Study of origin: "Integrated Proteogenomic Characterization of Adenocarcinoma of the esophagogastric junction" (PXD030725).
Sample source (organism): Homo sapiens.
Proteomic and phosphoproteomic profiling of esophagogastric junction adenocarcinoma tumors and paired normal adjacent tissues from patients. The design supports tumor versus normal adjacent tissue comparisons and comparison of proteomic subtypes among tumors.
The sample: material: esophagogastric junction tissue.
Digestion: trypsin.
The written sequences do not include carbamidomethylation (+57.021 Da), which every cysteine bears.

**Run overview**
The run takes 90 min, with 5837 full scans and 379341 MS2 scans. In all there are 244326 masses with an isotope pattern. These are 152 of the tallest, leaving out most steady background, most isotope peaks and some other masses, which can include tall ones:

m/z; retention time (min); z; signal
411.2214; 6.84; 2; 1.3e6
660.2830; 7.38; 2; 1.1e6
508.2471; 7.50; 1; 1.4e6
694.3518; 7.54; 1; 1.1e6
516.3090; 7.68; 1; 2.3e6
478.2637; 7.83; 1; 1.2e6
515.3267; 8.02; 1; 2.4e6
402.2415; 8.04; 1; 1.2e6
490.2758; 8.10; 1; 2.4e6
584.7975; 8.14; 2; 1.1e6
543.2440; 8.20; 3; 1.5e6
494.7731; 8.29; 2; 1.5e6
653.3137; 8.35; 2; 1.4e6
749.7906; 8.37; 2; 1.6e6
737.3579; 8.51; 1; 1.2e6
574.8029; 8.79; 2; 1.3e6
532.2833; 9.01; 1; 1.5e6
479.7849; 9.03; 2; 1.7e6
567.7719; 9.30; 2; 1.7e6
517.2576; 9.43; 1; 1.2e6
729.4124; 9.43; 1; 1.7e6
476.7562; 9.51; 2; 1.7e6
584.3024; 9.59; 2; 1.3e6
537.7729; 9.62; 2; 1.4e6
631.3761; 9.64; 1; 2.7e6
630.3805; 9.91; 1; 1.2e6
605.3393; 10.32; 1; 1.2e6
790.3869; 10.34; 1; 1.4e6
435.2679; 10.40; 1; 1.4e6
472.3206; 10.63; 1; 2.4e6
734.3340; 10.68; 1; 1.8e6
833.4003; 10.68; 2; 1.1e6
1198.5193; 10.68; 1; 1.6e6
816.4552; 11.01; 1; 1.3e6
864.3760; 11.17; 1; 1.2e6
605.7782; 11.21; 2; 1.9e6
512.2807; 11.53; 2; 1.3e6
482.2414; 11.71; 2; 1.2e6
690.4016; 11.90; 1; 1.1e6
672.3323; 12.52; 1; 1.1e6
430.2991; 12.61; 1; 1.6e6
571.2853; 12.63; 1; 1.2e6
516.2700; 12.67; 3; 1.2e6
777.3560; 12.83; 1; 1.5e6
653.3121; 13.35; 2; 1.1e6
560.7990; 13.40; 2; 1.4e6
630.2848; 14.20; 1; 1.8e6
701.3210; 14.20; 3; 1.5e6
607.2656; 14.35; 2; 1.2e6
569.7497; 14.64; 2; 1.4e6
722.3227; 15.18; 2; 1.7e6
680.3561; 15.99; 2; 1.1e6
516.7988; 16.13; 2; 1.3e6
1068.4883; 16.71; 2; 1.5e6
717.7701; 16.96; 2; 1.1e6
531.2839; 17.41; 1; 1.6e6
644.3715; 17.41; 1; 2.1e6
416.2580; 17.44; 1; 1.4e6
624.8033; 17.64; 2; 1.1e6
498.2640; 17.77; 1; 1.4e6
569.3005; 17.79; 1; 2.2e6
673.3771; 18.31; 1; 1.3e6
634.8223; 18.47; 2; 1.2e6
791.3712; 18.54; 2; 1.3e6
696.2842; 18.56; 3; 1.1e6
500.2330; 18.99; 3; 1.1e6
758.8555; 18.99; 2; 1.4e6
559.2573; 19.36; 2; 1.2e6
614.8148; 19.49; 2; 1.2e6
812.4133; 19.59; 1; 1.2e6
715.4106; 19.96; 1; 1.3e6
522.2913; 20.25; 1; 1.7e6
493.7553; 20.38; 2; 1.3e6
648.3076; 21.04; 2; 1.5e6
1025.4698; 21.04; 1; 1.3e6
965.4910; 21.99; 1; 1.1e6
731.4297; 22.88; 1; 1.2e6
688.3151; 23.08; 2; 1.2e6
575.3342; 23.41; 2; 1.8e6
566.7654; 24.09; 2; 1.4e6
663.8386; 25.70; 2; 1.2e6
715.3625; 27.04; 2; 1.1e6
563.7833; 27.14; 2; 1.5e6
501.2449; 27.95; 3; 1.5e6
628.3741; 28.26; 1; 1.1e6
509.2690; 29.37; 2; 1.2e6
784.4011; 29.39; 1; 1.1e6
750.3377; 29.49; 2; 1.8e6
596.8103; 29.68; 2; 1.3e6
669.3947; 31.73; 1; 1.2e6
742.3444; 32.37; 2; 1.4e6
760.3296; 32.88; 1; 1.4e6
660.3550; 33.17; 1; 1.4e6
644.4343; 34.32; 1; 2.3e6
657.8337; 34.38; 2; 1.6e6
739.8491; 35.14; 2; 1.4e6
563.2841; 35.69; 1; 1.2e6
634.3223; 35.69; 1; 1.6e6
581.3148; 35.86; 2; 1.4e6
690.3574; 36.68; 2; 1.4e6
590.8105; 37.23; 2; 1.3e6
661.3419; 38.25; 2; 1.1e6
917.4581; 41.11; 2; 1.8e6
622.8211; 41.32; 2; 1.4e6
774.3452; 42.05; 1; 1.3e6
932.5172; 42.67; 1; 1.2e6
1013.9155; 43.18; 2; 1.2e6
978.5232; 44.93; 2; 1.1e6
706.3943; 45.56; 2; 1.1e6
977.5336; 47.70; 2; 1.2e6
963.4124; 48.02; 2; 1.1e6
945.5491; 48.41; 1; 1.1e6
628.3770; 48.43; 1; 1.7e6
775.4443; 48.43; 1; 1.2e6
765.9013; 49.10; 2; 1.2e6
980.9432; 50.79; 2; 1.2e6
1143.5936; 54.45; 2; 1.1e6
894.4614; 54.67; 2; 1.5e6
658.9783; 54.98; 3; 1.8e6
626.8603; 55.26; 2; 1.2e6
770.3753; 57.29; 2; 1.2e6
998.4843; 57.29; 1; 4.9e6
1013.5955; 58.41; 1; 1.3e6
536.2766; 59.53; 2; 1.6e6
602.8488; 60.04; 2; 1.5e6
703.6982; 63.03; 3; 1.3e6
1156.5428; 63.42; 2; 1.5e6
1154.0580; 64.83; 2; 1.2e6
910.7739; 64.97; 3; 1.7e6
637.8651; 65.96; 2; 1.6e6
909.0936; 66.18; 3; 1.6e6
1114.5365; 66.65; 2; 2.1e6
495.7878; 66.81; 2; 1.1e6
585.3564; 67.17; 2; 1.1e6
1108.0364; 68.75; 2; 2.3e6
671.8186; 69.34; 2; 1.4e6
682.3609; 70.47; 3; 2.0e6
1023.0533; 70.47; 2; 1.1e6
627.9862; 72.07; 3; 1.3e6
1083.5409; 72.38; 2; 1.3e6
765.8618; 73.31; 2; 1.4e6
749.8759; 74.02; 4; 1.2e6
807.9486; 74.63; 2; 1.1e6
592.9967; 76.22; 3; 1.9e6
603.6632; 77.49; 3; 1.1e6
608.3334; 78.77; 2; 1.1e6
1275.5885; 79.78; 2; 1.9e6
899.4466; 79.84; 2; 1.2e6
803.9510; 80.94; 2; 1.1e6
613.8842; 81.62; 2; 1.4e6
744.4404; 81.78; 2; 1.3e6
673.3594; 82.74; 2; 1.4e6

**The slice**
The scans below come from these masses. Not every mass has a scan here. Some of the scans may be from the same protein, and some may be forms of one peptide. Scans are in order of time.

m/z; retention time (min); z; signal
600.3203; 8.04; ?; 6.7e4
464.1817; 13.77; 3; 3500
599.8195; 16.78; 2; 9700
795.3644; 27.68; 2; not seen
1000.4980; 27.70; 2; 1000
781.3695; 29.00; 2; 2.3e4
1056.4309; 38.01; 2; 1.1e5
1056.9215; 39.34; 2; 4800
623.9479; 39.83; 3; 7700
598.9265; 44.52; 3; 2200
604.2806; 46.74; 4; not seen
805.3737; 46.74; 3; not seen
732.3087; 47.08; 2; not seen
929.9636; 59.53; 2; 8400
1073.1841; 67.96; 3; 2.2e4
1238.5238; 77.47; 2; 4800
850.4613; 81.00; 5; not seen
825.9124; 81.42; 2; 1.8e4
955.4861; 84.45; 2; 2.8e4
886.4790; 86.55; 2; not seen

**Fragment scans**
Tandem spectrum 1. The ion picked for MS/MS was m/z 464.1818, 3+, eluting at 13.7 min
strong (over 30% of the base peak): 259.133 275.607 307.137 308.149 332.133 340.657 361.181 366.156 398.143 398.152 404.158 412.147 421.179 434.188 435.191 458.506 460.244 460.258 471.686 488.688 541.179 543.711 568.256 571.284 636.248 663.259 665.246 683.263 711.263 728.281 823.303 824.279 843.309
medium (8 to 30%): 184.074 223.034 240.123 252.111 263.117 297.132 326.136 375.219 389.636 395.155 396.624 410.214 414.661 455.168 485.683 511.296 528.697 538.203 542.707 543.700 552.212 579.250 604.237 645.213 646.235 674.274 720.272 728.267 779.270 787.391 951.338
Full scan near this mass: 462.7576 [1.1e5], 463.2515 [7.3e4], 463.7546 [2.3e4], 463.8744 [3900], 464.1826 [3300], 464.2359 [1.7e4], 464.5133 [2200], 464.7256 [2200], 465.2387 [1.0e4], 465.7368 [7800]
Potential peptides: unknown

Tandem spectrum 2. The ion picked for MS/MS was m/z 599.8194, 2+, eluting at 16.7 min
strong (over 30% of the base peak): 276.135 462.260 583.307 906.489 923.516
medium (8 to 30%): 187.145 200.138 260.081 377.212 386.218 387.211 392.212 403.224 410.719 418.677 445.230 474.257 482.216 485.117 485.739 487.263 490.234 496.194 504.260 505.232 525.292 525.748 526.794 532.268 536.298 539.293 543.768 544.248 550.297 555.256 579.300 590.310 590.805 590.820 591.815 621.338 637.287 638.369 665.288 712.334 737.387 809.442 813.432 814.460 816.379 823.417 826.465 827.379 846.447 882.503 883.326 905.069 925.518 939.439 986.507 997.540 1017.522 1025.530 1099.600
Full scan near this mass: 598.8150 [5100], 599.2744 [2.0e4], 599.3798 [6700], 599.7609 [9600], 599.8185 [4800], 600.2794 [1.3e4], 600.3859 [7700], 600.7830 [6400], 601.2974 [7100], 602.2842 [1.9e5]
Potential peptides:
  FQPGNLRPNR [90%]
Source protein: E3 ubiquitin-protein ligase TRIM22 (TRIM22, Q8IYM9)
Peaks accounted for:
b2	276.135
y3	386.218
y8(2+)	462.260
b9-NH3(2+)	504.260
y4-NH3	525.292
b5	544.248
prec-H2O(2+)	590.820
y5-NH3	638.369
y7-NH3	809.442
b7	813.432
y7	826.465
y8-NH3	906.489
y8	923.516

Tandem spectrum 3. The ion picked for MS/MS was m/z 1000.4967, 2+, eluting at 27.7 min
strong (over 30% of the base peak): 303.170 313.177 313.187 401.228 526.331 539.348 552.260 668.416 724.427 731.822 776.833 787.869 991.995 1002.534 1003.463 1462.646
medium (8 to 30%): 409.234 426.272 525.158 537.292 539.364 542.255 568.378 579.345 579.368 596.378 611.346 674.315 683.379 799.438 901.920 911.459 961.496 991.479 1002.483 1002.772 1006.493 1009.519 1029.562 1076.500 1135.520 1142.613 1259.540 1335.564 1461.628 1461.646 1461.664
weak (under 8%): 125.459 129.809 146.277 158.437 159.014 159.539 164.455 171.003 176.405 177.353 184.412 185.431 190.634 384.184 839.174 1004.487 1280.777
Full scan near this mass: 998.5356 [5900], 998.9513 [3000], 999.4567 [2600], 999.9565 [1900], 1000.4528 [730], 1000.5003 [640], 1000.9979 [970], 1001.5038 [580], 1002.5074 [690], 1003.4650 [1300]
Potential peptides:
  AQLLIGAGNSSQSTHMTQR [90%]
Source protein: ATP-dependent RNA helicase DHX58 (DHX58, Q96C10)
Peaks accounted for:
b3	313.187
b4	426.272
b5	539.348
a6	568.378
b6-NH3	579.345
b6	596.378
b8	724.427
y15(2+)	787.869
prec-H2O(2+)	991.479
prec-NH3(2+)	991.995
y11-NH3	1259.540
y14	1461.646

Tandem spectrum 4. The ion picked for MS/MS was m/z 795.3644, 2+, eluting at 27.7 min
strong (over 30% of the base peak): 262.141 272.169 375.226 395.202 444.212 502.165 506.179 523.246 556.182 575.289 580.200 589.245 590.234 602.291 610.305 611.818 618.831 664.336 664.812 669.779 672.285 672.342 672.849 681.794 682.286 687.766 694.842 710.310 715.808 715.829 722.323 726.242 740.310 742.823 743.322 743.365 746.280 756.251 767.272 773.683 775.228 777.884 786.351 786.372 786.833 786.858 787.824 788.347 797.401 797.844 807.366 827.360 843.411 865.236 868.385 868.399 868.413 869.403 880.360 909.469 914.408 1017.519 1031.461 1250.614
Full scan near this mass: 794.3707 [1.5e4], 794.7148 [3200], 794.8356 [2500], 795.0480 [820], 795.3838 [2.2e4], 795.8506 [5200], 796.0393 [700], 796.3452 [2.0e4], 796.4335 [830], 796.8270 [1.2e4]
Potential peptides:
  EDQEAEKLEDDIR [60%]
Source protein: E3 ubiquitin-protein ligase TRIM22 (TRIM22, Q8IYM9), if the peptide is right
Peaks accounted for:
b5-NH3	556.182
y11-H2O(2+)	664.336
y11-NH3(2+)	664.812
y12-NH3(2+)	722.323
y6-NH3	743.365
prec-H2O(2+)	786.372
prec-NH3(2+)	786.858
y8	1017.519

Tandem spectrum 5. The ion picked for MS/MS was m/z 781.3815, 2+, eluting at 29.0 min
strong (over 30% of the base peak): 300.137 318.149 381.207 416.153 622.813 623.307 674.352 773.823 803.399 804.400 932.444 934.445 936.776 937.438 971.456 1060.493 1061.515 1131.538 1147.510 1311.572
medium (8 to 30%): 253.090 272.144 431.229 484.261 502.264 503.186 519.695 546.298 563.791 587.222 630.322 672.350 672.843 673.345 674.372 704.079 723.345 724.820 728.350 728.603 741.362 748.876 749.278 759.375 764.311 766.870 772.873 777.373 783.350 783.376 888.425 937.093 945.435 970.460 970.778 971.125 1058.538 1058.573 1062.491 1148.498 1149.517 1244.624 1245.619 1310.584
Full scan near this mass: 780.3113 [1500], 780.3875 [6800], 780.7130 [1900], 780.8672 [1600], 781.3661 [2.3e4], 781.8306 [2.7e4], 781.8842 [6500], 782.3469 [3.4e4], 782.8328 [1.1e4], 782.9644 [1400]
Potential peptides:
  MSVLAQEEQGGSAVR [99%]
Source protein: Negative elongation factor C/D (NELFCD, Q8IXH7)
Peaks accounted for:
b3-H2O	300.137
b3	318.149
b4	431.229
b5-H2O	484.261
b5	502.264
y6	546.298
y12(2+)	622.813
b6	630.322
y13(2+)	672.350
y7	674.352
b7-H2O	741.362
b7	759.375
prec-NH3(2+)	772.873
y8	803.399
b8	888.425
y9	932.444
y10	1060.493
y11	1131.538
y12	1244.624
y12 M+1	1245.619

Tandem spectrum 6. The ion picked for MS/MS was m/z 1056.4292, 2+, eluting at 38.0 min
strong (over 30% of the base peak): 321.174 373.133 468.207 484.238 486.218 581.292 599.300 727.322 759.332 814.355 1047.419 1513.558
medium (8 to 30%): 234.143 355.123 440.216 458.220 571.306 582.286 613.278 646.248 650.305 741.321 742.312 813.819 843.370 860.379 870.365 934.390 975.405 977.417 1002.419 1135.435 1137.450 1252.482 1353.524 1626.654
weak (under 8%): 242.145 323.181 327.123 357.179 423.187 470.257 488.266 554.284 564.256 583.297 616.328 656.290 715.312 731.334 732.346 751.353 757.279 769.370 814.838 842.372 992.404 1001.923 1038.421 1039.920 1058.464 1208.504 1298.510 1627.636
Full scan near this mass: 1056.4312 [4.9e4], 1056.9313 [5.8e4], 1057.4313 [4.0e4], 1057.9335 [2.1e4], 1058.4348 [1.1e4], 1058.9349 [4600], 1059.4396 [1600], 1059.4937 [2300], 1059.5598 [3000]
Potential peptides:
  EDQLLCTDCYSNEYSSK [99%]
Source protein: Four and a half LIM domains protein 2 (FHL2, Q14192)
Peaks accounted for:
y2	234.143
y3	321.174
b3-H2O	355.123
internal DQL	357.179
b3	373.133
a4	458.220
b4-H2O	468.207
internal DQLL	470.257
y4	484.238
b4	486.218
a5	571.306
b5-H2O	581.292
b5	599.300
y5	613.278
y6	727.322
a6	731.334
b6-H2O	741.321
b6-NH3	742.312
y12(2+)	757.279
b6	759.332
y13(2+)	813.819
y7	814.355
b7-H2O	842.372
b7	860.379
y14(2+)	870.365
y15(2+)	934.390
b8	975.405
y8	977.417
prec-H2O(2+)	1047.419
b9	1135.435
y9	1137.450
y10	1252.482
b10	1298.510
y11	1353.524
y12	1513.558
y13	1626.654

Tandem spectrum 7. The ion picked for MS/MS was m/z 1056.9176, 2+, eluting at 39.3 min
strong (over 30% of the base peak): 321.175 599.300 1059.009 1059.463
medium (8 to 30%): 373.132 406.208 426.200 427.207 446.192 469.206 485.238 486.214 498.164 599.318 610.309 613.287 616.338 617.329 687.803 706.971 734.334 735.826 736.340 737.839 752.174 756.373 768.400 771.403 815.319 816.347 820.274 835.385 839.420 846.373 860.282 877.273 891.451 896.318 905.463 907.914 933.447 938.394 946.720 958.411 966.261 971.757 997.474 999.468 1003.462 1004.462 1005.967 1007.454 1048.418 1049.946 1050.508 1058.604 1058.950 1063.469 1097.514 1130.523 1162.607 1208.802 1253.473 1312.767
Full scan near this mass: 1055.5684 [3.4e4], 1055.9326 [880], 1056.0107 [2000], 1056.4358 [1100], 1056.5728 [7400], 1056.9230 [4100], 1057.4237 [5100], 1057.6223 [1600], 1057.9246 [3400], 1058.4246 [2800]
Potential peptides: unidentified

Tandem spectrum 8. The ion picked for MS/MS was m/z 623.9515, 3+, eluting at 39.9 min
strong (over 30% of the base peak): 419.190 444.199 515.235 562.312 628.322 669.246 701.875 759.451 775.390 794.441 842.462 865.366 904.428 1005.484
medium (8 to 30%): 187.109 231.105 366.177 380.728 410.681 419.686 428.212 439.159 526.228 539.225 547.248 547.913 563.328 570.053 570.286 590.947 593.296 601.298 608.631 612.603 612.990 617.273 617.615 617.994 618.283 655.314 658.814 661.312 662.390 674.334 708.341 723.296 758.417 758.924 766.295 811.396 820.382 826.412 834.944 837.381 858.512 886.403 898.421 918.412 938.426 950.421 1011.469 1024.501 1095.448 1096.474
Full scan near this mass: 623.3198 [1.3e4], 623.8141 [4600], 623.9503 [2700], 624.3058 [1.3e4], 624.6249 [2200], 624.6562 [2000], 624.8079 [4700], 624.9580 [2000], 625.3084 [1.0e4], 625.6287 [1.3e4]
Potential peptides:
  TEGEHDPVTEFIAHCK [99%]
Source protein: Negative elongation factor C/D (NELFCD, Q8IXH7)
Peaks accounted for:
y3	444.199
y4	515.235
b10-H2O(2+)	539.225
y14(3+)	547.248
y10(2+)	601.298
prec-NH3(3+)	618.283
y5	628.322
y11(2+)	658.814
b6	669.246
b7	766.295
y6	775.390
y14(2+)	820.382
b8	865.366
y7-H2O	886.403
y7	904.428
y8	1005.484
b10	1095.448

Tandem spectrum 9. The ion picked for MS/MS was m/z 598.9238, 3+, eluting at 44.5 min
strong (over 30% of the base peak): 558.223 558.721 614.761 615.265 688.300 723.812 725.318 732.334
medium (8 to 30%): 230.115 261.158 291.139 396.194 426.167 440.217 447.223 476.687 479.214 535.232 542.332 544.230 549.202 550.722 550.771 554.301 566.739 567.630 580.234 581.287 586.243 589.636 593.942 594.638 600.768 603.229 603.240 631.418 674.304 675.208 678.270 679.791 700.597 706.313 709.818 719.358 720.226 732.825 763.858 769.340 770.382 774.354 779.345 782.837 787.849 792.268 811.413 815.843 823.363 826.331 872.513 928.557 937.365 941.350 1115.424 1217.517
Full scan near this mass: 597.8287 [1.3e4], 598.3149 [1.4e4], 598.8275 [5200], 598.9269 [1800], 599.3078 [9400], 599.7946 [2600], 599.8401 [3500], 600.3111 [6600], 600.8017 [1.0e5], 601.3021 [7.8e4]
Potential peptides:
  MVCHGEHTYLFAQAM [99%]
Source protein: Negative elongation factor C/D (NELFCD, Q8IXH7)
Peaks accounted for:
b7(2+)	426.167
b8(2+)	476.687
b9(2+)	558.223
b9(2+) M+1	558.721
b10(2+)	614.761
b10(2+) M+1	615.265
b11(2+)	688.300
b12(2+)	723.812
b13-NH3(2+)	779.345
y13(2+)	782.837
b13(2+)	787.849
b14(2+)	823.363
b9	1115.424

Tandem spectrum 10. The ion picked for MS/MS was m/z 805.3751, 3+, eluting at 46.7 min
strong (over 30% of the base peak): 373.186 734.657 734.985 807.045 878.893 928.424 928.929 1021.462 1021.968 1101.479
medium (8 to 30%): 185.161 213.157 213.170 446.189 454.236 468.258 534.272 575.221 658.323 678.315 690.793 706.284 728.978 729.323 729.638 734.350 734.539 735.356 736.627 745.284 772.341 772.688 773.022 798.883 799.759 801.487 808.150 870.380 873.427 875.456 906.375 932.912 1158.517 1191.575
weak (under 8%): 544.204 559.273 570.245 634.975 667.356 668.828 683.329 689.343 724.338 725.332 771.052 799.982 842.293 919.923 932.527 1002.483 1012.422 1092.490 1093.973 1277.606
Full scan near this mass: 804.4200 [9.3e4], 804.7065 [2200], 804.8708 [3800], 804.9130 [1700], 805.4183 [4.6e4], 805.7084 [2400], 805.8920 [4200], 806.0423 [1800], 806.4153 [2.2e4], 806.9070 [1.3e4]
Potential peptides:
  VICWVCELSQEHQGHQTFR [90%]
Source protein: E3 ubiquitin-protein ligase TRIM22 (TRIM22, Q8IYM9)
Peaks accounted for:
a2	185.161
b2	213.157
b3	373.186
y4-NH3	534.272
b4	559.273
internal WVCE	575.221
b5	658.323
y12(2+)	734.350
y17(3+)	734.657
y13(2+)	798.883
y14-NH3(2+)	870.380
y7	873.427
y14(2+)	878.893
y15-NH3(2+)	919.923
y15(2+)	928.424
y15(2+) M+1	928.929
y16(2+)	1021.462
y17-H2O(2+)	1092.490
y17(2+)	1101.479

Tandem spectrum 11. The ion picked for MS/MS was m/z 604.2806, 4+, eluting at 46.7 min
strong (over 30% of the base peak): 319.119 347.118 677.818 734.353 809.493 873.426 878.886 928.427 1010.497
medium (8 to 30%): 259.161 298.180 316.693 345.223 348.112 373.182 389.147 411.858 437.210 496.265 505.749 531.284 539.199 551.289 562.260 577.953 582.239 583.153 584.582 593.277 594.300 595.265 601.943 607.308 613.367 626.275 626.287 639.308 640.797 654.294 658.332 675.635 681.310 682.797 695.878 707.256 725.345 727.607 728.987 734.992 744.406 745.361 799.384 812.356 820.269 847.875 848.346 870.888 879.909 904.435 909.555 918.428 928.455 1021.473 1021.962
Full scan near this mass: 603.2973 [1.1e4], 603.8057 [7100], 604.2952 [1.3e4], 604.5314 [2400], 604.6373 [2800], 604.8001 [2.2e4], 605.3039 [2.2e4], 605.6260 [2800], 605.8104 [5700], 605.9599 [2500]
The same neutral mass as scan 10, in a different charge state and at about the same time. Shared peaks include scan 10's b3, b5, y7, y12(2+), y14(2+), y15(2+) and y16(2+).
Potential peptides:
  VICWVCELSQEHQGHQTFR [99%]
Source protein: E3 ubiquitin-protein ligase TRIM22 (TRIM22, Q8IYM9)
Peaks accounted for:
b3	373.182
internal VCE	389.147
y7(2+)	437.210
y8(2+)	505.749
y4	551.289
b5	658.332
y11(2+)	677.818
y16(3+)	681.310
y12-H2O(2+)	725.345
y12(2+)	734.353
y6	745.361
y7	873.426
y14(2+)	878.886
y15(2+)	928.427
y8	1010.497
y16(2+)	1021.473

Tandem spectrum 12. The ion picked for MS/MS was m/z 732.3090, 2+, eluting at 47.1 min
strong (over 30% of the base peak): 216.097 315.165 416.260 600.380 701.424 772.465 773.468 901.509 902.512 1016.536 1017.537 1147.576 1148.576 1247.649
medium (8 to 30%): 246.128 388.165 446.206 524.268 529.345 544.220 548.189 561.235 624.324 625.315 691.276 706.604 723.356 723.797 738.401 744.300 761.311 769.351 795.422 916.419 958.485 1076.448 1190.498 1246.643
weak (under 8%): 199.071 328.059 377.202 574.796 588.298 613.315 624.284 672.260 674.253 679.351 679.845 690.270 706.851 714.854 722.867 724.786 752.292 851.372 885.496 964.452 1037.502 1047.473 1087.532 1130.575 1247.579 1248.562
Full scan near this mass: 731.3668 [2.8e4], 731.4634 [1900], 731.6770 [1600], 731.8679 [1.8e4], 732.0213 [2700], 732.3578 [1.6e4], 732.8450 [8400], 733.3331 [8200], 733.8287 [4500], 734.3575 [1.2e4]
Potential peptides:
  CLNCFCDLYAK [75%]
Source protein: Four and a half LIM domains protein 2 (FHL2, Q14192), if the peptide is right
Peaks accounted for:
a2	246.128
b3	388.165
b4	548.189
prec-NH3(2+)	723.797
y6	769.351
y7	916.419
y8	1076.448
y9	1190.498

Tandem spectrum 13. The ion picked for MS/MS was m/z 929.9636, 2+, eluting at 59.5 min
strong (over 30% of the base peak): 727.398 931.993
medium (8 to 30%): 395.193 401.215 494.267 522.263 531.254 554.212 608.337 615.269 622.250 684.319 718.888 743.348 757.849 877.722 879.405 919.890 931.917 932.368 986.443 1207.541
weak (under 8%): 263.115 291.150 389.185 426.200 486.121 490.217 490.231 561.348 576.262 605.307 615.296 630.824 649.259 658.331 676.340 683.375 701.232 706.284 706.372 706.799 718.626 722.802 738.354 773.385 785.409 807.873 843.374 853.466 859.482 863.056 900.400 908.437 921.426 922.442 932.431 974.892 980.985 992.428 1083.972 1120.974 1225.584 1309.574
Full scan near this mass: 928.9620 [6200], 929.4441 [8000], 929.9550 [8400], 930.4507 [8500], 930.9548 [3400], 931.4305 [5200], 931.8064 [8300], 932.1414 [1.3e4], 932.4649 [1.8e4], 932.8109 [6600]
Potential peptides:
  LAEAHPDCLMLNFTVK [60%]
Source protein: Negative elongation factor C/D (NELFCD, Q8IXH7), if the peptide is right
Peaks accounted for:
b5	522.263
y5	608.337
y13(2+)	773.385

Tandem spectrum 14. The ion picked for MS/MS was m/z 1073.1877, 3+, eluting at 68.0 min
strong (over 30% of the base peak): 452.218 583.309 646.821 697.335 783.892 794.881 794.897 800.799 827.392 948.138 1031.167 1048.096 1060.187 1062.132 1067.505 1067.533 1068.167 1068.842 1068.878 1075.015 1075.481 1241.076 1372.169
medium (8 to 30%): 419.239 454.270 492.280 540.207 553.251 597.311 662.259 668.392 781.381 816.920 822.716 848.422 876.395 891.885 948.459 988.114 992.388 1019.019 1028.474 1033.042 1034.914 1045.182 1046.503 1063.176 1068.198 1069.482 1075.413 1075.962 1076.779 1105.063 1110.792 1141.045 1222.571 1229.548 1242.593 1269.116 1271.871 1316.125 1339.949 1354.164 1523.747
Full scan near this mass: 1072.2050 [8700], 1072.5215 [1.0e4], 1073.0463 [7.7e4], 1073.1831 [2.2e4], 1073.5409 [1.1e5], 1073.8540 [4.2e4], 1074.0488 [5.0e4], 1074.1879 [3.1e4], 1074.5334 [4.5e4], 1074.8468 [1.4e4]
Potential peptides: not identified

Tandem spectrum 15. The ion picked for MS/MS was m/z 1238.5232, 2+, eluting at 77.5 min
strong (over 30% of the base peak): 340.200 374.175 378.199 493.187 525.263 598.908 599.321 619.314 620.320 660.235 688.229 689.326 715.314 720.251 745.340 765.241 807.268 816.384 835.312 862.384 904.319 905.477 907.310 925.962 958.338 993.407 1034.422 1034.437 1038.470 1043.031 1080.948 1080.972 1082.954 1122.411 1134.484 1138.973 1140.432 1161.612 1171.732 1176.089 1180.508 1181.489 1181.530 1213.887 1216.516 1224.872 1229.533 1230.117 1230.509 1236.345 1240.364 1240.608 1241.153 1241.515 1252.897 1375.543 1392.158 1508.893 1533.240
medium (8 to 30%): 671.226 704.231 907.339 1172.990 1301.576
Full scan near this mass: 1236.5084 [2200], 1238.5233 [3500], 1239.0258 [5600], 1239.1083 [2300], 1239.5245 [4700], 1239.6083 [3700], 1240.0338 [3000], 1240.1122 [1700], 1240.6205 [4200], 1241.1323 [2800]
Potential peptides:
  NSNPCDFSAFGVFGCQYFSSGK [90%]
Source protein: E3 ubiquitin-protein ligase TRIM22 (TRIM22, Q8IYM9)
Peaks accounted for:
y4	378.199
internal FGCQ	493.187
y5	525.263
a6	660.235
b6	688.229
y7	816.384
b7	835.312
b8-H2O	904.319
y19(2+)	1080.972
b10-H2O	1122.411
b10	1140.432
y21-NH3(2+)	1172.990
y10	1180.508
y21(2+)	1181.489

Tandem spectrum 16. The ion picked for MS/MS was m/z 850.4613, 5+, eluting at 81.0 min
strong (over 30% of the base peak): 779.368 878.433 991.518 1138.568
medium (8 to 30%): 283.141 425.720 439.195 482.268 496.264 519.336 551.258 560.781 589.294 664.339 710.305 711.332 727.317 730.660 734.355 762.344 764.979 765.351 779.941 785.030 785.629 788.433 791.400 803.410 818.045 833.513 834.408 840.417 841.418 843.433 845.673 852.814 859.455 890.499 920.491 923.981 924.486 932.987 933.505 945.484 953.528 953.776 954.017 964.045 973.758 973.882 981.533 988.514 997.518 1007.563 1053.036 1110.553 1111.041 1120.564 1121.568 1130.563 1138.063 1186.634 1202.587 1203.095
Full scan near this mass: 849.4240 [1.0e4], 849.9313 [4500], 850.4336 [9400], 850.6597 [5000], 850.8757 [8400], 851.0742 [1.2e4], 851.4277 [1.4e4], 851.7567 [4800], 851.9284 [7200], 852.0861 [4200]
Potential peptides:
  YFQLQTDHTPVHLALLDEISTCHQLLHPQVLQLLVK [60%]
Source protein: Negative elongation factor C/D (NELFCD, Q8IXH7), if the peptide is right
Peaks accounted for:
a2	283.141
b3	439.195
y9(2+)	519.336
b12(2+)	734.355
y13(2+)	764.979
y34(5+)	788.433
y14(2+)	833.513
y16(2+)	964.045
y17(2+)	1007.563
b21-H2O(2+)	1203.095

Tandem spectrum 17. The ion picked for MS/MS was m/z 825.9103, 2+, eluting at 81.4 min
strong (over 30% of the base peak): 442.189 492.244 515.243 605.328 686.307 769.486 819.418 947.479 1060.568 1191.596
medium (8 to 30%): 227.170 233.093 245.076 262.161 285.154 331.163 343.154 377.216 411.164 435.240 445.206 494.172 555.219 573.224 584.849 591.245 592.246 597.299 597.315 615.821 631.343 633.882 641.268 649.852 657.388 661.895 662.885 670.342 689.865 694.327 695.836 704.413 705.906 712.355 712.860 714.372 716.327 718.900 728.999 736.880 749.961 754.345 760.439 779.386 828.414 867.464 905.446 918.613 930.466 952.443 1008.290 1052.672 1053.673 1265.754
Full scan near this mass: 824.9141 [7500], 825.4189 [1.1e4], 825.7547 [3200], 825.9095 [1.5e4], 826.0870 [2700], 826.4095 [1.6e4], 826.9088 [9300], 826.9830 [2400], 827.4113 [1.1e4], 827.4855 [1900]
Potential peptides:
  GSSVEMLQDVIDVMK [99%]
Source protein: E3 ubiquitin-protein ligase TRIM22 (TRIM22, Q8IYM9)
Peaks accounted for:
b4	331.163
y3	377.216
b5-H2O	442.189
y4	492.244
b6-H2O	573.224
b6	591.245
y5	605.328
b7-H2O	686.307
y6	704.413
y7	819.418
y8-NH3	930.466
y8	947.479
y9	1060.568
y10	1191.596

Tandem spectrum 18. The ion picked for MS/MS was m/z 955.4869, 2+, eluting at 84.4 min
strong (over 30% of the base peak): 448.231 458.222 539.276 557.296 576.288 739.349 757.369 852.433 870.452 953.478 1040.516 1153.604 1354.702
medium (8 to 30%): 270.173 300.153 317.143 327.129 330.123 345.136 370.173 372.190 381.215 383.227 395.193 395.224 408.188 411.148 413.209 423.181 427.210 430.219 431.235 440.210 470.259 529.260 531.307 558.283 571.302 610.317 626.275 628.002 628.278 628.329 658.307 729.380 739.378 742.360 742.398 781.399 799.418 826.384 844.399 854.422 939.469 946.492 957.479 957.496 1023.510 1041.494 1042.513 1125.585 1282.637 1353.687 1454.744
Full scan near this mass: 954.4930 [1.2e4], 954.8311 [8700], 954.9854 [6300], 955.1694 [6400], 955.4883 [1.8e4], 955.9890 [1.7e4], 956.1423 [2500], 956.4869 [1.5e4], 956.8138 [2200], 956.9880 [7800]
Potential peptides:
  GASELVAELSTLYQCIR [99%]
Source protein: Negative elongation factor C/D (NELFCD, Q8IXH7)
Peaks accounted for:
internal VAE	300.153
a4	317.143
b4-H2O	327.129
b4	345.136
y3-H2O	430.219
b5-H2O	440.210
y3	448.231
b5	458.222
b6-H2O	539.276
b6	557.296
y4	576.288
b7-H2O	610.317
b7	628.329
y5	739.349
b8	757.369
y6	852.433
b9	870.452
b10-H2O	939.469
prec-H2O(2+)	946.492
y7	953.478
b10	957.496
y8	1040.516
y9	1153.604
y10	1282.637
y11	1353.687

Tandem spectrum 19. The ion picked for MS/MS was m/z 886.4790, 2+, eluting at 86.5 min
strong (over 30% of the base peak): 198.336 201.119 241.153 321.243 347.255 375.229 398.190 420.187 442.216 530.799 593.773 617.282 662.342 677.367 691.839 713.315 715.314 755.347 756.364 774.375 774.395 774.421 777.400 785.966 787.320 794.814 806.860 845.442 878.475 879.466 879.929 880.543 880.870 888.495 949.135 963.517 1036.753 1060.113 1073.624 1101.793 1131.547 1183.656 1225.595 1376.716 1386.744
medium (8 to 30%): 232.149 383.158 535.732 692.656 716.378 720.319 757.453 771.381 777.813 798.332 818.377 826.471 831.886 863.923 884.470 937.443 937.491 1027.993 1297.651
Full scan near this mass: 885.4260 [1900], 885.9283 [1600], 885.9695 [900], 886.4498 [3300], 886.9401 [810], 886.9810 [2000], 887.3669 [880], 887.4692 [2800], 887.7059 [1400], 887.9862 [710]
Potential peptides: no confident match

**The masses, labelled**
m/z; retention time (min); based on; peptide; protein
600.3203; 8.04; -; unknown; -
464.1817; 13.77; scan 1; unknown; -
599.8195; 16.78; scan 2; FQPGNLRPNR; TRIM22
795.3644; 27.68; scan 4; EDQEAEKLEDDIR (uncertain); TRIM22, if the peptide is right
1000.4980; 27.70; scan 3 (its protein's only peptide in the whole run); AQLLIGAGNSSQSTHMTQR; DHX58 (rests on one peptide)
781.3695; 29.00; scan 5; MSVLAQEEQGGSAVR; NELFCD
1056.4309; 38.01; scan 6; EDQLLCTDCYSNEYSSK; FHL2
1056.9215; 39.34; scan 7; unknown; -
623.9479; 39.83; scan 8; TEGEHDPVTEFIAHCK; NELFCD
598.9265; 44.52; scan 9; MVCHGEHTYLFAQAM; NELFCD
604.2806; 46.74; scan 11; VICWVCELSQEHQGHQTFR; TRIM22
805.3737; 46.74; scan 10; VICWVCELSQEHQGHQTFR; TRIM22
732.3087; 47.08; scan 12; CLNCFCDLYAK (uncertain); FHL2, if the peptide is right
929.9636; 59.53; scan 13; LAEAHPDCLMLNFTVK (uncertain); NELFCD, if the peptide is right
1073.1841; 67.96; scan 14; unknown; -
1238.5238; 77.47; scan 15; NSNPCDFSAFGVFGCQYFSSGK; TRIM22
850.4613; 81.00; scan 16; YFQLQTDHTPVHLALLDEISTCHQLLHPQVLQLLVK (uncertain); NELFCD, if the peptide is right
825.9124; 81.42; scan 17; GSSVEMLQDVIDVMK; TRIM22
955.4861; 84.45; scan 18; GASELVAELSTLYQCIR; NELFCD
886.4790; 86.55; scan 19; unknown; -

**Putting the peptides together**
- Scans 2, 10, 11, 15 and 17: 4 peptides of E3 ubiquitin-protein ligase TRIM22 (TRIM22, Q8IYM9). These scans cover residues 63-72, 114-132, 243-257 and 333-354 of its 498 residues. Scan 4 may belong here too.
- Scans 5, 8, 9 and 18: 4 peptides of Negative elongation factor C/D (NELFCD, Q8IXH7). These scans cover residues 230-259, 403-419 and 568-583 of its 590 residues. Scans 13 and 16 may belong here too.